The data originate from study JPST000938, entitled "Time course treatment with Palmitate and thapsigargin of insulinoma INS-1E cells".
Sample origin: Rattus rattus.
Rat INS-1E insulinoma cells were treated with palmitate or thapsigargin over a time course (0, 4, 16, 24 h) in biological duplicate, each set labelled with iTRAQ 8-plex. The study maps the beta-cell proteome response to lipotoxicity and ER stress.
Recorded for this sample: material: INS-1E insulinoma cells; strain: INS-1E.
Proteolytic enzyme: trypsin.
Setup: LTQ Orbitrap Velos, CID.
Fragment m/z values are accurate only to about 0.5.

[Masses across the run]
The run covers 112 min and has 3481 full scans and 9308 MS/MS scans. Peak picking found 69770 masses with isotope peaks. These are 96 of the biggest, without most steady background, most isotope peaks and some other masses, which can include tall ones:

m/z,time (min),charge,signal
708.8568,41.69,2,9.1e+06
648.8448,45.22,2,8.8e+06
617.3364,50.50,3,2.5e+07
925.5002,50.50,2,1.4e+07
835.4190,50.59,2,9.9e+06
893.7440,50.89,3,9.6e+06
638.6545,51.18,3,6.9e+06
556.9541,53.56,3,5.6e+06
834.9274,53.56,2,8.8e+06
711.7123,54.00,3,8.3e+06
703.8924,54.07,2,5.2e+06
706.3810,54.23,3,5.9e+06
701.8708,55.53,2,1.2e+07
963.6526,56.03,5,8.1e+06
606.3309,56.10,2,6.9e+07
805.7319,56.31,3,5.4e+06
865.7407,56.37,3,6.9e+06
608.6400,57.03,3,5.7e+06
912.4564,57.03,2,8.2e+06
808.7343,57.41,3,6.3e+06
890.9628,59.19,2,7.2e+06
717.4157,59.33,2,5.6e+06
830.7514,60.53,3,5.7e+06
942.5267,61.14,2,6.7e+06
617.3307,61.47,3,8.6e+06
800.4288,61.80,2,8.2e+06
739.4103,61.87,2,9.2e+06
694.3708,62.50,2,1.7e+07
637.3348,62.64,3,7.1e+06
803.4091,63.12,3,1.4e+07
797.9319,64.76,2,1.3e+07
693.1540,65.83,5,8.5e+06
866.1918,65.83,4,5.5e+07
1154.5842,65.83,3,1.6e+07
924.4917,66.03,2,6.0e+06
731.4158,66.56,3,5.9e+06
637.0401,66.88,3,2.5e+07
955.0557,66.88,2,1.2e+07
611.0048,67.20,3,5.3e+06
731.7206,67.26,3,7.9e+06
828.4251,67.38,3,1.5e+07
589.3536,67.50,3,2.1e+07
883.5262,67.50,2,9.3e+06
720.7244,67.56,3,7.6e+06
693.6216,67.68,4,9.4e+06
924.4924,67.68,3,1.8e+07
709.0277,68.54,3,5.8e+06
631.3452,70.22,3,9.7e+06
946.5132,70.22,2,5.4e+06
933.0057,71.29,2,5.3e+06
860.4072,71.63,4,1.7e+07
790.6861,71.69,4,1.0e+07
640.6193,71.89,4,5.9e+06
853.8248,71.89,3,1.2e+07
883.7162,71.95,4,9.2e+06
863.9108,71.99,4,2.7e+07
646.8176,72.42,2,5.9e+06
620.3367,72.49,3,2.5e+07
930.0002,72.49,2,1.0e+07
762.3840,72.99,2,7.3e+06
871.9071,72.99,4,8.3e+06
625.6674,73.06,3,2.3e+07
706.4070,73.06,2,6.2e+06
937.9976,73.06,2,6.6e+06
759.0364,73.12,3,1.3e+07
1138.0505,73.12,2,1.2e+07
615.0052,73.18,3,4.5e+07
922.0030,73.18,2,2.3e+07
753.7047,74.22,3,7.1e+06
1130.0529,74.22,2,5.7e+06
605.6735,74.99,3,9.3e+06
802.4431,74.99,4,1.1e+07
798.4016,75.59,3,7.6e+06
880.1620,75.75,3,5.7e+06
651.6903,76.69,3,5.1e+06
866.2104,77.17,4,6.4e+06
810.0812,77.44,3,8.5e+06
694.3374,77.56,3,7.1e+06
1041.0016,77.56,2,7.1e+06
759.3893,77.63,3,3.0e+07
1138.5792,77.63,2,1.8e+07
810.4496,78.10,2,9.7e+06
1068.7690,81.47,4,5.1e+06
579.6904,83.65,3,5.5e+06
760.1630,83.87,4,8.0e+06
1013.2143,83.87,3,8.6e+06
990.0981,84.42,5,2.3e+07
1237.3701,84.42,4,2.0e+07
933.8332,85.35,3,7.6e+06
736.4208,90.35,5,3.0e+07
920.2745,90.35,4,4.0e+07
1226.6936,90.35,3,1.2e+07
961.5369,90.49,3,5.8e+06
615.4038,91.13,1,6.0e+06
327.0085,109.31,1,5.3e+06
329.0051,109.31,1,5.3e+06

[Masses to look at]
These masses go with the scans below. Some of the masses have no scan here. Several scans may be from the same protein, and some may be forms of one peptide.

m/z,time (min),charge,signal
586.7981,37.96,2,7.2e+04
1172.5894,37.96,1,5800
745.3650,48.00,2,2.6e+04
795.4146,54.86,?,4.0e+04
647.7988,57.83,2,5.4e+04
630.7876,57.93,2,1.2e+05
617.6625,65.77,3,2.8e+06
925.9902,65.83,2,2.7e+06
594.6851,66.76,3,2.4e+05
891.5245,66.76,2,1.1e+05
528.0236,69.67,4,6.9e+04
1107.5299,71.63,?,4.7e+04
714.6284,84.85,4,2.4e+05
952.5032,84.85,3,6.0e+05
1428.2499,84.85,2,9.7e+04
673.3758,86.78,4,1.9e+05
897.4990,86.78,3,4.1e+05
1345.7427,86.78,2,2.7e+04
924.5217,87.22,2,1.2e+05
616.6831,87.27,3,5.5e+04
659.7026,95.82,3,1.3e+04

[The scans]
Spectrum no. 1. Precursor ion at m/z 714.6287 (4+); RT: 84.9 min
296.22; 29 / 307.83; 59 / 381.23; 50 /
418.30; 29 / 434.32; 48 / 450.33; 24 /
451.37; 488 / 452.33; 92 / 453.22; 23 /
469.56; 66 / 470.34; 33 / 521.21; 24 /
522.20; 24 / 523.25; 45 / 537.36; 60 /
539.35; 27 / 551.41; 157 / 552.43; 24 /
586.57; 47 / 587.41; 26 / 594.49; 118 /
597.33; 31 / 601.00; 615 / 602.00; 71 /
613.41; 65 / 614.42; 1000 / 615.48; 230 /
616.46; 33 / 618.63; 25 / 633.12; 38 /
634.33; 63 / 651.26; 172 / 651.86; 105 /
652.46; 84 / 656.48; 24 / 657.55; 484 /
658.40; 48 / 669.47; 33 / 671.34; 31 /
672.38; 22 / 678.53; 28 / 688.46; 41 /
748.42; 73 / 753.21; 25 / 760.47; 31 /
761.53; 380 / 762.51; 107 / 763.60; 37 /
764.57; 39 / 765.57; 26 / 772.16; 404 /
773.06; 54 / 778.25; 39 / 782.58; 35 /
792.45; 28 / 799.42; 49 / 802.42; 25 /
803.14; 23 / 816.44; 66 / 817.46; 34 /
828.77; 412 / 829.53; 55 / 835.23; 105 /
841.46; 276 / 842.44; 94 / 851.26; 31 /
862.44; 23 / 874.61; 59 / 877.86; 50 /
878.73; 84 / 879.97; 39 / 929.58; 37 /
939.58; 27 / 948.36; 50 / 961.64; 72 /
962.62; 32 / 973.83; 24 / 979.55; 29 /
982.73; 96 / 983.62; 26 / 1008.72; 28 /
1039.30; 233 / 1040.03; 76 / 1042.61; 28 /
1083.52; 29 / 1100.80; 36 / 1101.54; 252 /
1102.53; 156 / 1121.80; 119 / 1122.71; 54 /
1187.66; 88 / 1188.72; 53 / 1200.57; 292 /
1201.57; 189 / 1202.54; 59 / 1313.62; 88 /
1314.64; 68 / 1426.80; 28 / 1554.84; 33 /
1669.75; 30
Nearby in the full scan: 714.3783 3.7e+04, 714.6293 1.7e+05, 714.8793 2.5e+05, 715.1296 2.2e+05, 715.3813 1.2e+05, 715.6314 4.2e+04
What each peak is:
  451.37 y1
  614.42 y2
  761.53 y3
  381.23 y3++
  874.61 y4
  961.64 y5
  1187.66 y7
  594.49 y7++
  651.26 y8++
  772.16 y10++
  828.77 y11++
  597.33 b2
  841.46 b4
  1101.54 b6
  551.41 b6++
  1200.57 b7
  601.00 b7++
  1313.62 b8
  657.55 b8++
  1426.80 b9
  1554.84 b10
  835.23 b11++
  1083.52 b6-H2O
  982.73 b14-H2O++
  1039.30 b15-H2O++
  1121.80 b16++ or y16-NH3++
  452.33 y1 isotope
  615.48 y2 isotope
  762.51 y3 isotope
  842.44 b4 isotope
  962.62 y5 isotope
  1102.53 b6 isotope
  1188.72 y7 isotope
  1201.57 b7 isotope
  1314.64 b8 isotope
Possible sequences:
- [+304.2054]-EYDEPYVLLQNPESLFYK[+304.2054]	99%

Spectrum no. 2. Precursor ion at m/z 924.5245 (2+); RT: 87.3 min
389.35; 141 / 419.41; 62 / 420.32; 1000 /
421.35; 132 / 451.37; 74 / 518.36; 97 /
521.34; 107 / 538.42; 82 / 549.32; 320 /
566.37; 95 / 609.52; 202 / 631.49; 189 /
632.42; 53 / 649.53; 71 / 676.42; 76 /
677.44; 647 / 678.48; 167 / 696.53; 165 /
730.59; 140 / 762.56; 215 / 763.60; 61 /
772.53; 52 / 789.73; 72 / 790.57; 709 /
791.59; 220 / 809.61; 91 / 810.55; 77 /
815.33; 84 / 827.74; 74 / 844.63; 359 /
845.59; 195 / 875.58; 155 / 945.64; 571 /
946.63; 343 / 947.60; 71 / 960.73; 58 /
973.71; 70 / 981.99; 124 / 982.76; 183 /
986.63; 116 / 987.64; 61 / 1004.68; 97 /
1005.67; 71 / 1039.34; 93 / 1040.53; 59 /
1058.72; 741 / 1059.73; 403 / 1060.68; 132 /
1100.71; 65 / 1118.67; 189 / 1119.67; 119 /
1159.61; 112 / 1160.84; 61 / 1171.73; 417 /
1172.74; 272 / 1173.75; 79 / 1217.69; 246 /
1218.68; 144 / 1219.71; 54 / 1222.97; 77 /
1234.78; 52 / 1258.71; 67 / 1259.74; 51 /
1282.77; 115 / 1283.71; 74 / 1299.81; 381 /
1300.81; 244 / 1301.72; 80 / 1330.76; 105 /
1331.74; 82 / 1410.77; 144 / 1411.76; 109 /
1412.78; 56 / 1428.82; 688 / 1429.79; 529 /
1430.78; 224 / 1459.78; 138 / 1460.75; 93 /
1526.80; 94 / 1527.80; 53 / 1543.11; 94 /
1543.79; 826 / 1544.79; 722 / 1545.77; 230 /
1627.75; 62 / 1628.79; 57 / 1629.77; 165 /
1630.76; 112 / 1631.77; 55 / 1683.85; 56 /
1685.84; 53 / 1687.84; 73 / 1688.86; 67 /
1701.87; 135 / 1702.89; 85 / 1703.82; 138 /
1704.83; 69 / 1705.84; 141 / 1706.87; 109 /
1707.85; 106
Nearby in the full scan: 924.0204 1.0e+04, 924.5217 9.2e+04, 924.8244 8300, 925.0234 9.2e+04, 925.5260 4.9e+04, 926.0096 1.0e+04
What each peak is:
  389.35 y3
  518.36 y4
  631.49 y5
  730.59 y6
  844.63 y7
  945.64 y8
  1058.72 y9
  1171.73 y10
  1299.81 y11
  1428.82 y12
  420.32 b1
  549.32 b2
  677.44 b3
  790.57 b4
  1004.68 b6
  1118.67 b7
  1217.69 b8
  1330.76 b9
  1459.78 b10
  1282.77 y11-NH3
  772.53 b4-H2O
  986.63 b6-H2O
  1100.71 b7-H2O
  521.34 a2
  649.53 a3
  762.56 a4
  875.58 a5
  421.35 b1 isotope
  632.42 y5 isotope
  678.48 b3 isotope
  791.59 b4 isotope
  845.59 y7 isotope
  946.63 y8 isotope
  1005.67 b6 isotope
  1059.73 y9 isotope
  1119.67 b7 isotope
  1172.74 y10 isotope
  1218.68 b8 isotope
  1283.71 y11-NH3 isotope
  1300.81 y11 isotope
  1331.74 b9 isotope
  1429.79 y12 isotope
  1460.75 b10 isotope
Possible sequences:
- [+304.2054]-DEQLLTNVLETLR	99%

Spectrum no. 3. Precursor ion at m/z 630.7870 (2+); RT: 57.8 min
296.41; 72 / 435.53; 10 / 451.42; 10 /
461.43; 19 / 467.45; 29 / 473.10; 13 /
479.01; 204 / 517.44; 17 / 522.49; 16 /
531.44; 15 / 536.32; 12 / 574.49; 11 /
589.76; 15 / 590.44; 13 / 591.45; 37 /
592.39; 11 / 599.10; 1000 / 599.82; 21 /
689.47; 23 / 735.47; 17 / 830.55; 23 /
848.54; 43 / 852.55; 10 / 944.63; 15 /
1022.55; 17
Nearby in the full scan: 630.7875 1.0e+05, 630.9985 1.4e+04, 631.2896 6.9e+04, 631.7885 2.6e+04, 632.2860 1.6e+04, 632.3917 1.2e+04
What each peak is:
  591.45 y4
  296.41 y4++
  479.01 y7++
  689.47 y5-NH3
  592.39 y4 isotope
Possible sequences:
- [+42.0106]-M[+15.9949]DSYDLFRR	90%

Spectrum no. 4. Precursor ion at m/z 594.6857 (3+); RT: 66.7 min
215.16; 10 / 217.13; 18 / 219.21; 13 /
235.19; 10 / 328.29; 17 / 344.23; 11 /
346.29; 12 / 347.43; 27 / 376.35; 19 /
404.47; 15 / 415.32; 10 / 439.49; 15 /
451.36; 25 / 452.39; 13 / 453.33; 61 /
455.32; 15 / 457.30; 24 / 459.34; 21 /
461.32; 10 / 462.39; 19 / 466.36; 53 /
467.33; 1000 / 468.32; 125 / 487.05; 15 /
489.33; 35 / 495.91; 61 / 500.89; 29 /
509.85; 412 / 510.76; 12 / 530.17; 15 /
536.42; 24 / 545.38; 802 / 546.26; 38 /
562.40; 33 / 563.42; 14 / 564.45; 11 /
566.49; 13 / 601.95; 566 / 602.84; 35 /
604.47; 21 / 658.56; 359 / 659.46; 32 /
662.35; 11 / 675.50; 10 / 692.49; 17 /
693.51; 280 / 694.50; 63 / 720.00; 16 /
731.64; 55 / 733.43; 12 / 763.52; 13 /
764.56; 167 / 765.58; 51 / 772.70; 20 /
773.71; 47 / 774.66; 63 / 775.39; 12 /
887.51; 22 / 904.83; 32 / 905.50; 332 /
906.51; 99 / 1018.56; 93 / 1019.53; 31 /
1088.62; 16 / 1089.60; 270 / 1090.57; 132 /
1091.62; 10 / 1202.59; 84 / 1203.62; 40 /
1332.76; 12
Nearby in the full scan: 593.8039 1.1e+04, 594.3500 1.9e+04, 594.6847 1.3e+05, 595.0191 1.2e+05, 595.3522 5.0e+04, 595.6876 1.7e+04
What each peak is:
  451.36 y1
  693.51 y3
  347.43 y3++
  764.56 y4
  1018.56 b6
  1089.60 b7
  545.38 b7++
  1202.59 b8
  601.95 b8++
  562.40 y2-H2O
  536.42 b7-H2O++
  563.42 y2-H2O isotope
  694.50 y3 isotope
  1019.53 b6 isotope
  1090.57 b7 isotope
  1203.62 b8 isotope
Possible sequences:
- [+304.2054]-TEMVRPALEK[+304.2054]	98%

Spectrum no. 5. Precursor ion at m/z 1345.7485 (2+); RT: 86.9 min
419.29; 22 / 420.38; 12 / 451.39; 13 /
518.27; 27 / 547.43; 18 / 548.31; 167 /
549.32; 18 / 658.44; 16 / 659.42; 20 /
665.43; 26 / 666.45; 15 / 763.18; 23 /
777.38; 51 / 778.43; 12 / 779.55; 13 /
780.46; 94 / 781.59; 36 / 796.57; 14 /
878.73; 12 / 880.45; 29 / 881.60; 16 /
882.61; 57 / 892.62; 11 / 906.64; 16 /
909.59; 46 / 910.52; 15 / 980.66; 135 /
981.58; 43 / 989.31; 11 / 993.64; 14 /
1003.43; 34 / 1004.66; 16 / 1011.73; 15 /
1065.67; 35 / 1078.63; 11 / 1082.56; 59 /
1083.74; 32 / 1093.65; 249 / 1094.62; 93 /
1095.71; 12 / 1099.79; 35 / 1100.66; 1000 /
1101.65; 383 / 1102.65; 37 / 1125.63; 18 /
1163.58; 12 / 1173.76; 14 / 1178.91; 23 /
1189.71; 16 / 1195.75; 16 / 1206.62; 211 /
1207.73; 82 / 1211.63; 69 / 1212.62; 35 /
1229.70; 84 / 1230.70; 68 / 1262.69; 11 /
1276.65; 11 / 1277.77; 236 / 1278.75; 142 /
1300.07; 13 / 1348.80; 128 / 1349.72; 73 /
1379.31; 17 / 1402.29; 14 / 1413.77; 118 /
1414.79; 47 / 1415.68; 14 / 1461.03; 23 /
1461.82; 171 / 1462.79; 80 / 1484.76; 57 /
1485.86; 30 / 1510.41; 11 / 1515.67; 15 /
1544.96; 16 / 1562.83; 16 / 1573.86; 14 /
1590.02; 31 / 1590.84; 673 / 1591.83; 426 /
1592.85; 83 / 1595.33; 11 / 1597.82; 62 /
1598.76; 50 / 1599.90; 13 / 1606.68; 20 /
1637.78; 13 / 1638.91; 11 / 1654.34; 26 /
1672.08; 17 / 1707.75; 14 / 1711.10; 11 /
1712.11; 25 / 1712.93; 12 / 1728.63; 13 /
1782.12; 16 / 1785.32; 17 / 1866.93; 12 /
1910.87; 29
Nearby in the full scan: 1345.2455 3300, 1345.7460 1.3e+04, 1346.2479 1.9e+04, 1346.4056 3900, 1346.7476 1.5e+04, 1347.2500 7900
What each peak is:
  548.31 y2
  777.38 y4
  1100.66 y7
  1229.70 y8
  1413.77 y10
  1484.76 y11
  1597.82 y12
  419.29 b1
  518.27 b2
  665.43 b3
  780.46 b4
  909.59 b5
  980.66 b6
  1093.65 b7
  1206.62 b8
  1277.77 b9
  1348.80 b10
  1461.82 b11
  1590.84 b12
  1082.56 y7-H2O
  1211.63 y8-H2O
  882.61 y14-H2O++
  1065.67 a7
  549.32 y2 isotope
  778.43 y4 isotope
  781.59 b4 isotope
  910.52 b5 isotope
  981.58 b6 isotope
  1083.74 y7-H2O isotope
  1094.62 b7 isotope
  1101.65 y7 isotope
  1207.73 b8 isotope
  1230.70 y8 isotope
  1278.75 b9 isotope
  1349.72 b10 isotope
  1414.79 y10 isotope
  1462.79 b11 isotope
  1485.86 y11 isotope
  1591.83 b12 isotope
  1598.76 y12 isotope
Possible sequences:
- [+304.2054]-NVFDEAILAALEPPETQPK[+304.2054]	99%

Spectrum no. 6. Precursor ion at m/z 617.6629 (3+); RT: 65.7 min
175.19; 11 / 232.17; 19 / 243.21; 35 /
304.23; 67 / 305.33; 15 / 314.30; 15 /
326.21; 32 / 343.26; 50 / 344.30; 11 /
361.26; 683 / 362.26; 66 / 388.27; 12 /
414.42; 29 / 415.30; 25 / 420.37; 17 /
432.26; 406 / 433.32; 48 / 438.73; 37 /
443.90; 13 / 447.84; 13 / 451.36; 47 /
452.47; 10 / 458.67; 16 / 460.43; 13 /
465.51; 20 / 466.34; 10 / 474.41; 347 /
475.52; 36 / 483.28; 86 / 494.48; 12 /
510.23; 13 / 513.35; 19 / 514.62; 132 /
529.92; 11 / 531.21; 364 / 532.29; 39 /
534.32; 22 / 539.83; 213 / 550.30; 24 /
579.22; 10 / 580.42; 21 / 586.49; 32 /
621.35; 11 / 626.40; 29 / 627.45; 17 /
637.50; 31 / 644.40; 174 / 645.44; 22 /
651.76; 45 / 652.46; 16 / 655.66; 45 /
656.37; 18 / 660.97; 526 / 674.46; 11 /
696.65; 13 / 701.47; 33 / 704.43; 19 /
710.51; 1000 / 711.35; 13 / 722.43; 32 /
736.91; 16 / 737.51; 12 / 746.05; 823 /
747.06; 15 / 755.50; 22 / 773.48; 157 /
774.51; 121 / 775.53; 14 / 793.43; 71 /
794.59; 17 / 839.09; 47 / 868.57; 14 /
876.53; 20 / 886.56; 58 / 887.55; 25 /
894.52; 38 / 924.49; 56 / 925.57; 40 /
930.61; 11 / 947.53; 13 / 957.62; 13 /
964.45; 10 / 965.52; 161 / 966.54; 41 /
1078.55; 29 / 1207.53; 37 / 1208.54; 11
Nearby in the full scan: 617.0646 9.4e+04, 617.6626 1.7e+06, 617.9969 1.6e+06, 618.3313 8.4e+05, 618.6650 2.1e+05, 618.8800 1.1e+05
What each peak is:
  304.23 y2
  361.26 y3
  432.26 y4
  531.21 y5
  644.40 y6
  773.48 y7
  886.56 y8
  534.32 b2
  722.43 b4
  793.43 b5
  894.52 b6
  965.52 b7
  483.28 b7++
  1078.55 b8
  539.83 b8++
  1207.53 b9
  660.97 b10++
  710.51 b11++
  746.05 b12++
  839.09 b14++
  343.26 y3-H2O
  626.40 y6-H2O
  474.41 b7-H2O++
  701.47 b11-H2O++
  362.26 y3 isotope
  433.32 y4 isotope
  532.29 y5 isotope
  645.44 y6 isotope
  794.59 b5 isotope
  887.55 y8 isotope
  966.54 b7 isotope
  1208.54 b9 isotope
Possible sequences:
- [+304.2054]-DNSTATALELVAGER	99%

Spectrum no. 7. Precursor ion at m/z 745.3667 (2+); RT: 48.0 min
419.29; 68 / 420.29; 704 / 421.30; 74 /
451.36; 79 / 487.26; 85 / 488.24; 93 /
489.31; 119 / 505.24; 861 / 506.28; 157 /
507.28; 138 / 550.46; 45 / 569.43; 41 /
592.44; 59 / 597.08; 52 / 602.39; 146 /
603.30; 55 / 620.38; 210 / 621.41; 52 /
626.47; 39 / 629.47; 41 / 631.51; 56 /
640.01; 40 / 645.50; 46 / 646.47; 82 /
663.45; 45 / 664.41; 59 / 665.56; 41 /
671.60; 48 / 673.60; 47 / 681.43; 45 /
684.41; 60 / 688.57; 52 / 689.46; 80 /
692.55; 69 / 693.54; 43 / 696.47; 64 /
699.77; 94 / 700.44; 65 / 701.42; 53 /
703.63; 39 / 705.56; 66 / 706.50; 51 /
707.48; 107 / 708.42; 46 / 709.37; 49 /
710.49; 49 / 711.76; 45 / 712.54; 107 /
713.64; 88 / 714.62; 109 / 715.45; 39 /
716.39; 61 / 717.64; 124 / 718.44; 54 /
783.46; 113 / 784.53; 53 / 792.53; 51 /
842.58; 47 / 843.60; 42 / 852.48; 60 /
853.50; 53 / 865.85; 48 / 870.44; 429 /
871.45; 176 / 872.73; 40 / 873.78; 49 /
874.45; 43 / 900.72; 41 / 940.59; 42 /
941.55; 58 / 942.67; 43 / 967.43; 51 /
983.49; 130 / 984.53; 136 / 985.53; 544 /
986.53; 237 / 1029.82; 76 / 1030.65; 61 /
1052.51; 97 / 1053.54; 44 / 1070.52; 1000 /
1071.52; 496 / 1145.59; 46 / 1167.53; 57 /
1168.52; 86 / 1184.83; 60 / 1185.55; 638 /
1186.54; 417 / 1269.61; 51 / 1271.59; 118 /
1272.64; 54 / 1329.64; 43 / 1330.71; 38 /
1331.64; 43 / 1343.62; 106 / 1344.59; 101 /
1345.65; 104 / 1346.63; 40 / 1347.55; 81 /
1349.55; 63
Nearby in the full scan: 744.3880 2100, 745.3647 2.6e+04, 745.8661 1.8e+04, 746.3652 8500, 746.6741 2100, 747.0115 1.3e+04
What each peak is:
  505.24 y4
  783.46 y6
  870.44 y7
  983.49 y8
  1070.52 y9
  420.29 b1
  507.28 b2
  707.48 b4
  985.53 b6
  1145.59 b7
  487.26 y4-H2O
  488.24 y4-NH3
  1052.51 y9-H2O
  489.31 b2-H2O
  602.39 b3-H2O
  689.46 b4-H2O
  967.43 b6-H2O
  592.44 a3
  620.38 b3 or y5
  421.30 b1 isotope
  506.28 y4 isotope
  708.42 b4 isotope
  784.53 y6 isotope
  871.45 y7 isotope
  986.53 b6 isotope
  1071.52 y9 isotope
Possible sequences:
- [+304.2054]-N[+0.9840]SLSYDC[+57.0215]IGR	95%

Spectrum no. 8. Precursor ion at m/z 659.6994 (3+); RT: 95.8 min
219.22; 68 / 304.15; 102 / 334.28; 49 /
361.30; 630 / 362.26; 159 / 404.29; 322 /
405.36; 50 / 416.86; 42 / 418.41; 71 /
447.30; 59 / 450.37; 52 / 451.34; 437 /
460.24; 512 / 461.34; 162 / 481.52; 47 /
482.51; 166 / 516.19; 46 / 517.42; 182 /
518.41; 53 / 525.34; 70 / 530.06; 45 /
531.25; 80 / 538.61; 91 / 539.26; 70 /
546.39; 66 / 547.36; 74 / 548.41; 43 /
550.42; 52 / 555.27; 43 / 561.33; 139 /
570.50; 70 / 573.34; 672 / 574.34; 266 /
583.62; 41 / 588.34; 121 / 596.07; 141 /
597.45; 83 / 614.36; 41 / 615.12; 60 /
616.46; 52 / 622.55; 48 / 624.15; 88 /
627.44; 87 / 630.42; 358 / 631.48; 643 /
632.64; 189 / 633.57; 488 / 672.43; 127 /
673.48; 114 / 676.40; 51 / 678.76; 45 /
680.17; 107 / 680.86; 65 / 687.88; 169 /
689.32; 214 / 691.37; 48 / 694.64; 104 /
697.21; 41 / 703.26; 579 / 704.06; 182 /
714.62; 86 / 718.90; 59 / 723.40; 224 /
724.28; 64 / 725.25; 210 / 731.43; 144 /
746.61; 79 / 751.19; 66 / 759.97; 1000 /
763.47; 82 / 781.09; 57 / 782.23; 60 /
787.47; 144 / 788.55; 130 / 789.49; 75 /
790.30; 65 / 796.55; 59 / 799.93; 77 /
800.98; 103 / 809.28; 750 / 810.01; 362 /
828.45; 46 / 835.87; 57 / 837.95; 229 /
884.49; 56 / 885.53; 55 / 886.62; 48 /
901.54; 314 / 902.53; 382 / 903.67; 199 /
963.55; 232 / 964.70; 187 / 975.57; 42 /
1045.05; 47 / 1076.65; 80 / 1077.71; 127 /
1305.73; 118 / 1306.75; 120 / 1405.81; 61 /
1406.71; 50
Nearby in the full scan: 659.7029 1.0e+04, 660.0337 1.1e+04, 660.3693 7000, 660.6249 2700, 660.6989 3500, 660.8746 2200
What each peak is:
  304.15 y2
  361.30 y3
  460.24 y4
  573.34 y5
  672.43 y6
  901.54 y8
  451.34 y8++
  404.29 b1
  517.42 b2
  630.42 b3
  963.55 b5
  482.51 b5++
  1076.65 b6
  596.07 b7++
  1305.73 b8
  703.26 b9++
  809.28 b11++
  837.95 b12++
  555.27 y5-H2O
  884.49 y8-NH3
  799.93 b11-H2O++
  828.45 b12-H2O++
  787.47 y7 or y13++
  362.26 y3 isotope
  405.36 b1 isotope
  461.34 y4 isotope
  518.41 b2 isotope
  574.34 y5 isotope
  1306.75 b8 isotope
Possible sequences:
- [+304.2054]-VLIDW[+31.9898]INDVLVGER	90%

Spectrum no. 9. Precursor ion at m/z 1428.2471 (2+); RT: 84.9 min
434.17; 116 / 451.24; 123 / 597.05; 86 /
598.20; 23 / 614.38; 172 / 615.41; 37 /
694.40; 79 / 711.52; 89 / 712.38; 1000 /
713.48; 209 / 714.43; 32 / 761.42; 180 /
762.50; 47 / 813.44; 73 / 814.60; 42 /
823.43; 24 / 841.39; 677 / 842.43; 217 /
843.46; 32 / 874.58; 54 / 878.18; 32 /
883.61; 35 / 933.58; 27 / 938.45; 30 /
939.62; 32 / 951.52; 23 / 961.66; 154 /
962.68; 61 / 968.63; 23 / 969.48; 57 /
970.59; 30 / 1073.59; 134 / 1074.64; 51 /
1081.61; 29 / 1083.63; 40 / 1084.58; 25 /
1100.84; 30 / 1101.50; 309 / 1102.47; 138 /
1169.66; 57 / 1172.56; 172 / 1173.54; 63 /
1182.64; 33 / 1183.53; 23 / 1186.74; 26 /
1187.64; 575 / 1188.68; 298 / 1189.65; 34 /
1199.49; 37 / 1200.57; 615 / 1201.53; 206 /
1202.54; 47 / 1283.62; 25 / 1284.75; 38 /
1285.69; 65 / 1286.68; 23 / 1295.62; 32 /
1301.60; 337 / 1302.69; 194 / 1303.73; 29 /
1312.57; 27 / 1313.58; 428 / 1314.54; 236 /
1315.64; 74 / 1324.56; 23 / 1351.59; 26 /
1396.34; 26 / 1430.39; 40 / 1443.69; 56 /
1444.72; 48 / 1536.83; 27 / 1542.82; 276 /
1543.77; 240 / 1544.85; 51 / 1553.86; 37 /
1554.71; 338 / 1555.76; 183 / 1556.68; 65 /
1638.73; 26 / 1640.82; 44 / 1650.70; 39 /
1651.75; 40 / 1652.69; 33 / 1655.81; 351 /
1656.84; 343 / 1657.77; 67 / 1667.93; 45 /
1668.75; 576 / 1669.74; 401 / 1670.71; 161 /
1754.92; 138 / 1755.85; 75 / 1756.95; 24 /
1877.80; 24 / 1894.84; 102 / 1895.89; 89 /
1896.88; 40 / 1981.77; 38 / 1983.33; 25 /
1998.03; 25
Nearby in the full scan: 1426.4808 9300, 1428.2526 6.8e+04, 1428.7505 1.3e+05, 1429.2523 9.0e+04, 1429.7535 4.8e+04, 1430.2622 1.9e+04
Same neutral mass as scan 1, in a different charge state and at about the same time. The peaks in common include that scan's b8, b10, y1, y2, y3, y4, y5 and y7.
What each peak is:
  451.24 y1
  614.38 y2
  761.42 y3
  874.58 y4
  961.66 y5
  1187.64 y7
  1301.60 y8
  1542.82 y10
  1655.81 y11
  1754.92 y12
  434.17 b1
  712.38 b3
  841.39 b4
  938.45 b5
  1101.50 b6
  1200.57 b7
  1313.58 b8
  1554.71 b10
  1668.75 b11
  1894.84 b13
  1073.59 y6-NH3
  1169.66 y7-H2O
  1283.62 y8-H2O
  1284.75 y8-NH3
  1998.03 y14-NH3
  694.40 b3-H2O
  823.43 b4-H2O
  1182.64 b7-H2O
  1295.62 b8-H2O
  1536.83 b10-H2O
  1877.80 b13-NH3
  813.44 a4
  1172.56 a7
  1285.69 a8
  1640.82 a11
  615.41 y2 isotope
  713.48 b3 isotope
  762.50 y3 isotope
  842.43 b4 isotope
  962.68 y5 isotope
  1074.64 y6-NH3 isotope
  1102.47 b6 isotope
  1188.68 y7 isotope
  1201.53 b7 isotope
  1302.69 y8 isotope
  1314.54 b8 isotope
  1543.77 y10 isotope
  1555.76 b10 isotope
  1656.84 y11 isotope
  1669.74 b11 isotope
  1755.85 y12 isotope
  1895.89 b13 isotope
Possible sequences:
- [+304.2054]-EYDEPYVLLQNPESLFYK[+304.2054]	99%

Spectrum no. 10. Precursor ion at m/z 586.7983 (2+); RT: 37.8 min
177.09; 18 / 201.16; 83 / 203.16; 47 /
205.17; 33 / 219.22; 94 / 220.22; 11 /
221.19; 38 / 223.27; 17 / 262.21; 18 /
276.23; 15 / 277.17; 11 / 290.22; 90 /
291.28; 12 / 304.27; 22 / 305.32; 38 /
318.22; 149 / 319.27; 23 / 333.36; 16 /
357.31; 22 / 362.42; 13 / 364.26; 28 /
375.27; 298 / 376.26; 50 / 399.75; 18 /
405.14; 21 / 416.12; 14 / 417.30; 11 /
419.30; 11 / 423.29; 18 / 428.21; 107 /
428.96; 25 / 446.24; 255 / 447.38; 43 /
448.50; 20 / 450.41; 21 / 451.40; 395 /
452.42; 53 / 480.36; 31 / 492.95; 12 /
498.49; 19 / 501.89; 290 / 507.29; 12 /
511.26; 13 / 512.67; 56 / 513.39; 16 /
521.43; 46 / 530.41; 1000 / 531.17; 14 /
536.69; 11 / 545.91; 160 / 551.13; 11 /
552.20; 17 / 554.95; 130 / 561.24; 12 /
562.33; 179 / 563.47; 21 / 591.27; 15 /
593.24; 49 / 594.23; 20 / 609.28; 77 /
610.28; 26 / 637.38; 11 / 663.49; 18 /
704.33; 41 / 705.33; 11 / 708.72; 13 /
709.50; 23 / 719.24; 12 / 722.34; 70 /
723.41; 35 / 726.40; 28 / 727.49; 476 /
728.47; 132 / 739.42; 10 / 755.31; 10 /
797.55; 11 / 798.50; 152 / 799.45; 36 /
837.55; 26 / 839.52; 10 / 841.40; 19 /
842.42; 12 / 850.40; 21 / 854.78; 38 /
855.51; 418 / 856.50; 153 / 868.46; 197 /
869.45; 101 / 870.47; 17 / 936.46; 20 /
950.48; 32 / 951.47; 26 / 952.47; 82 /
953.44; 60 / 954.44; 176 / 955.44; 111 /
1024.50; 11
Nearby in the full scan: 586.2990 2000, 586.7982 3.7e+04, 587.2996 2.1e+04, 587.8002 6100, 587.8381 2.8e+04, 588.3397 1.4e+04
What each peak is:
  451.40 y1
  727.49 y3
  798.50 y4
  855.51 y5
  501.89 y6++
  530.41 y7++
  318.22 b3
  375.27 b4
  446.24 b5
  593.24 b6
  722.34 b7
  562.33 y2-H2O
  709.50 y3-H2O
  837.55 y5-H2O
  357.31 b4-H2O
  428.21 b5-H2O
  704.33 b7-H2O
  290.22 a3
  376.26 b4 isotope
  447.38 b5 isotope
  452.42 y1 isotope
  594.23 b6 isotope
  705.33 b7-H2O isotope
  723.41 b7 isotope
  728.47 y3 isotope
  799.45 y4 isotope
  856.50 y5 isotope
Possible sequences:
- [+42.0106]-AGFGAM[+15.9949]EK[+304.2054]	99%

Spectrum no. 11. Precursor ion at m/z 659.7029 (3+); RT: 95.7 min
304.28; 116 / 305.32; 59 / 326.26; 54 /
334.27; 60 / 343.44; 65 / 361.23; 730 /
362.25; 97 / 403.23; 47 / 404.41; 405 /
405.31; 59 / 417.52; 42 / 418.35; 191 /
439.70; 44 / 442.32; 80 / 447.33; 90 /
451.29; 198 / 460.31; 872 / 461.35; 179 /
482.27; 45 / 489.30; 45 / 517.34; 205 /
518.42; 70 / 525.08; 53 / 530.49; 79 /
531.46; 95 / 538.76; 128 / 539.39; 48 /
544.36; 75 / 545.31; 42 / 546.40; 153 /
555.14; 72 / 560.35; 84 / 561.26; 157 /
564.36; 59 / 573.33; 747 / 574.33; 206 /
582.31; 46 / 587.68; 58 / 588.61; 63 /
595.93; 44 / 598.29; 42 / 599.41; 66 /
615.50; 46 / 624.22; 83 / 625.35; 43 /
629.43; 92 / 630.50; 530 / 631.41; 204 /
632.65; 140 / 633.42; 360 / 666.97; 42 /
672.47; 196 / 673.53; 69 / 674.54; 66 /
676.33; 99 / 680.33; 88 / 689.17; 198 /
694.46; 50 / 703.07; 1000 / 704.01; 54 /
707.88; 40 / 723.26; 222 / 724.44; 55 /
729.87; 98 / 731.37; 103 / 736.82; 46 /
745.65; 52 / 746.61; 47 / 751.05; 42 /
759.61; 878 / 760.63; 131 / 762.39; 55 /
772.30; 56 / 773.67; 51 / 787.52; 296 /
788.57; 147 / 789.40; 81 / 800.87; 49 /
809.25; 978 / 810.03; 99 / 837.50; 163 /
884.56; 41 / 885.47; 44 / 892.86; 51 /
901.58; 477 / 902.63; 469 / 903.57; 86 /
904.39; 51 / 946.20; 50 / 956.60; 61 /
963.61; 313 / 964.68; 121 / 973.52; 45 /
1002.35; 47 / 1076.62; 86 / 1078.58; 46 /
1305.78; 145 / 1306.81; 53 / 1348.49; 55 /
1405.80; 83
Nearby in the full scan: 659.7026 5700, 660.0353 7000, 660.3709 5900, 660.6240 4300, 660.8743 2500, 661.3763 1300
Same precursor as scan 8 and at about the same time. The peaks in common include scan 8's b12++, y2, y3, y4, y5, y6, y8 and y8++.
What each peak is:
  304.28 y2
  361.23 y3
  460.31 y4
  573.33 y5
  672.47 y6
  901.58 y8
  451.29 y8++
  731.37 y12++
  404.41 b1
  517.34 b2
  630.50 b3
  745.65 b4
  963.61 b5
  1076.62 b6
  595.93 b7++
  1305.78 b8
  703.07 b9++
  759.61 b10++
  809.25 b11++
  837.50 b12++
  787.52 y7 or y13++
  362.25 y3 isotope
  405.31 b1 isotope
  461.35 y4 isotope
  518.42 b2 isotope
  574.33 y5 isotope
  631.41 b3 isotope
  673.53 y6 isotope
  964.68 b5 isotope
  1306.81 b8 isotope
Possible sequences:
- [+304.2054]-VLIDW[+31.9898]INDVLVGER	90%

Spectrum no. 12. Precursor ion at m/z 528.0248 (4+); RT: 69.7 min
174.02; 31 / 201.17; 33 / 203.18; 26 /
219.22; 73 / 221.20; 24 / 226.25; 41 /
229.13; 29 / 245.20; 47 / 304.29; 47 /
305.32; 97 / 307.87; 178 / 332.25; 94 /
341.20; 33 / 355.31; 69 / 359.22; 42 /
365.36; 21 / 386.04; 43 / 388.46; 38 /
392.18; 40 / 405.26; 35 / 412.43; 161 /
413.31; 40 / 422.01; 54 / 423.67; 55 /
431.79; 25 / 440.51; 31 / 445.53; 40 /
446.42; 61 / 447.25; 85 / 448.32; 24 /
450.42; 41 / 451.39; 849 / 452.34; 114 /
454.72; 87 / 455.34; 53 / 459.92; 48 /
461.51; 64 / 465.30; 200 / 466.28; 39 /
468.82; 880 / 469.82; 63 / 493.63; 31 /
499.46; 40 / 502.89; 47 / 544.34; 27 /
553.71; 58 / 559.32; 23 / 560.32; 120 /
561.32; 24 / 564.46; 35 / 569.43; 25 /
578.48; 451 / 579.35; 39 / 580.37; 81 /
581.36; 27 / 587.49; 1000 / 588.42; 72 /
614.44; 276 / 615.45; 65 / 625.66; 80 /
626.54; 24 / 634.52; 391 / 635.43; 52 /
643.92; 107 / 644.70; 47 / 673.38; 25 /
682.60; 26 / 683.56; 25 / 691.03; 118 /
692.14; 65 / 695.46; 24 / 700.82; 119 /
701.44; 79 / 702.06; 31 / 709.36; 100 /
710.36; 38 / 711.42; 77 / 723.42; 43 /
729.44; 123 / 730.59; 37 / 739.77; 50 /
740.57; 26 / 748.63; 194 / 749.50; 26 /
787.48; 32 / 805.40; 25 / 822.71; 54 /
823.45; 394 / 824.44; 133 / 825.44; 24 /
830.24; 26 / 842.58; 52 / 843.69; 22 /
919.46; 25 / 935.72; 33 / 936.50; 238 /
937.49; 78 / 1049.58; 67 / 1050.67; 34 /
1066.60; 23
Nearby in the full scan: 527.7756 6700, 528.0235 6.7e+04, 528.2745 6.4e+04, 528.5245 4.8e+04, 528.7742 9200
What each peak is: none
Possible sequences: no confident match

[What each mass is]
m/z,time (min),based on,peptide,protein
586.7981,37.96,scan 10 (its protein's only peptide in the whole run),[+42.0106]-AGFGAM[+15.9949]EK[+304.2054],Hat1 (rests on one peptide)
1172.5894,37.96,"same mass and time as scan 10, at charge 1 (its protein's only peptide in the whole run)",[+42.0106]-AGFGAM[+15.9949]EK[+304.2054],Hat1 (rests on one peptide)
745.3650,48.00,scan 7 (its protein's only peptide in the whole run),[+304.2054]-N[+0.9840]SLSYDC[+57.0215]IGR,Hmgcs1 (rests on one peptide)
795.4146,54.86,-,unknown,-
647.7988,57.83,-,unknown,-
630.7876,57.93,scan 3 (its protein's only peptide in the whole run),[+42.0106]-M[+15.9949]DSYDLFRR,Ddx52 (rests on one peptide)
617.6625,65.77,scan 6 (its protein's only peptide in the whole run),[+304.2054]-DNSTATALELVAGER,Smc2 (rests on one peptide)
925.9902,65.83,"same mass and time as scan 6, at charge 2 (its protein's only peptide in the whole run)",[+304.2054]-DNSTATALELVAGER,Smc2 (rests on one peptide)
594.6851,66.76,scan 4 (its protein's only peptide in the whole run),[+304.2054]-TEMVRPALEK[+304.2054],Akr1c12 (rests on one peptide)
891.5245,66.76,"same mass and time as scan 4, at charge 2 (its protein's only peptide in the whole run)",[+304.2054]-TEMVRPALEK[+304.2054],Akr1c12 (rests on one peptide)
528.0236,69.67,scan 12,unknown,-
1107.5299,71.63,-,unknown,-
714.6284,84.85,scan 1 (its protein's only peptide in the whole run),[+304.2054]-EYDEPYVLLQNPESLFYK[+304.2054],Abcc4 (rests on one peptide)
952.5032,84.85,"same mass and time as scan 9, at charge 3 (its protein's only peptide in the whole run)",[+304.2054]-EYDEPYVLLQNPESLFYK[+304.2054],Abcc4 (rests on one peptide)
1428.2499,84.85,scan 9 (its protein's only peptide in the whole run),[+304.2054]-EYDEPYVLLQNPESLFYK[+304.2054],Abcc4 (rests on one peptide)
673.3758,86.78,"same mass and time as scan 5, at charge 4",[+304.2054]-NVFDEAILAALEPPETQPK[+304.2054],a variant or close relative of Cdc42
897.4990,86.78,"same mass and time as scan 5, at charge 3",[+304.2054]-NVFDEAILAALEPPETQPK[+304.2054],a variant or close relative of Cdc42
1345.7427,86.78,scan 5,[+304.2054]-NVFDEAILAALEPPETQPK[+304.2054],a variant or close relative of Cdc42
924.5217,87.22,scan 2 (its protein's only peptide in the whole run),[+304.2054]-DEQLLTNVLETLR,Cpsf2 (rests on one peptide)
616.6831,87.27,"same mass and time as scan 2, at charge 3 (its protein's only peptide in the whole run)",[+304.2054]-DEQLLTNVLETLR,Cpsf2 (rests on one peptide)
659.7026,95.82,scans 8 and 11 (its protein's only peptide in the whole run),[+304.2054]-VLIDW[+31.9898]INDVLVGER,Parva (rests on one peptide)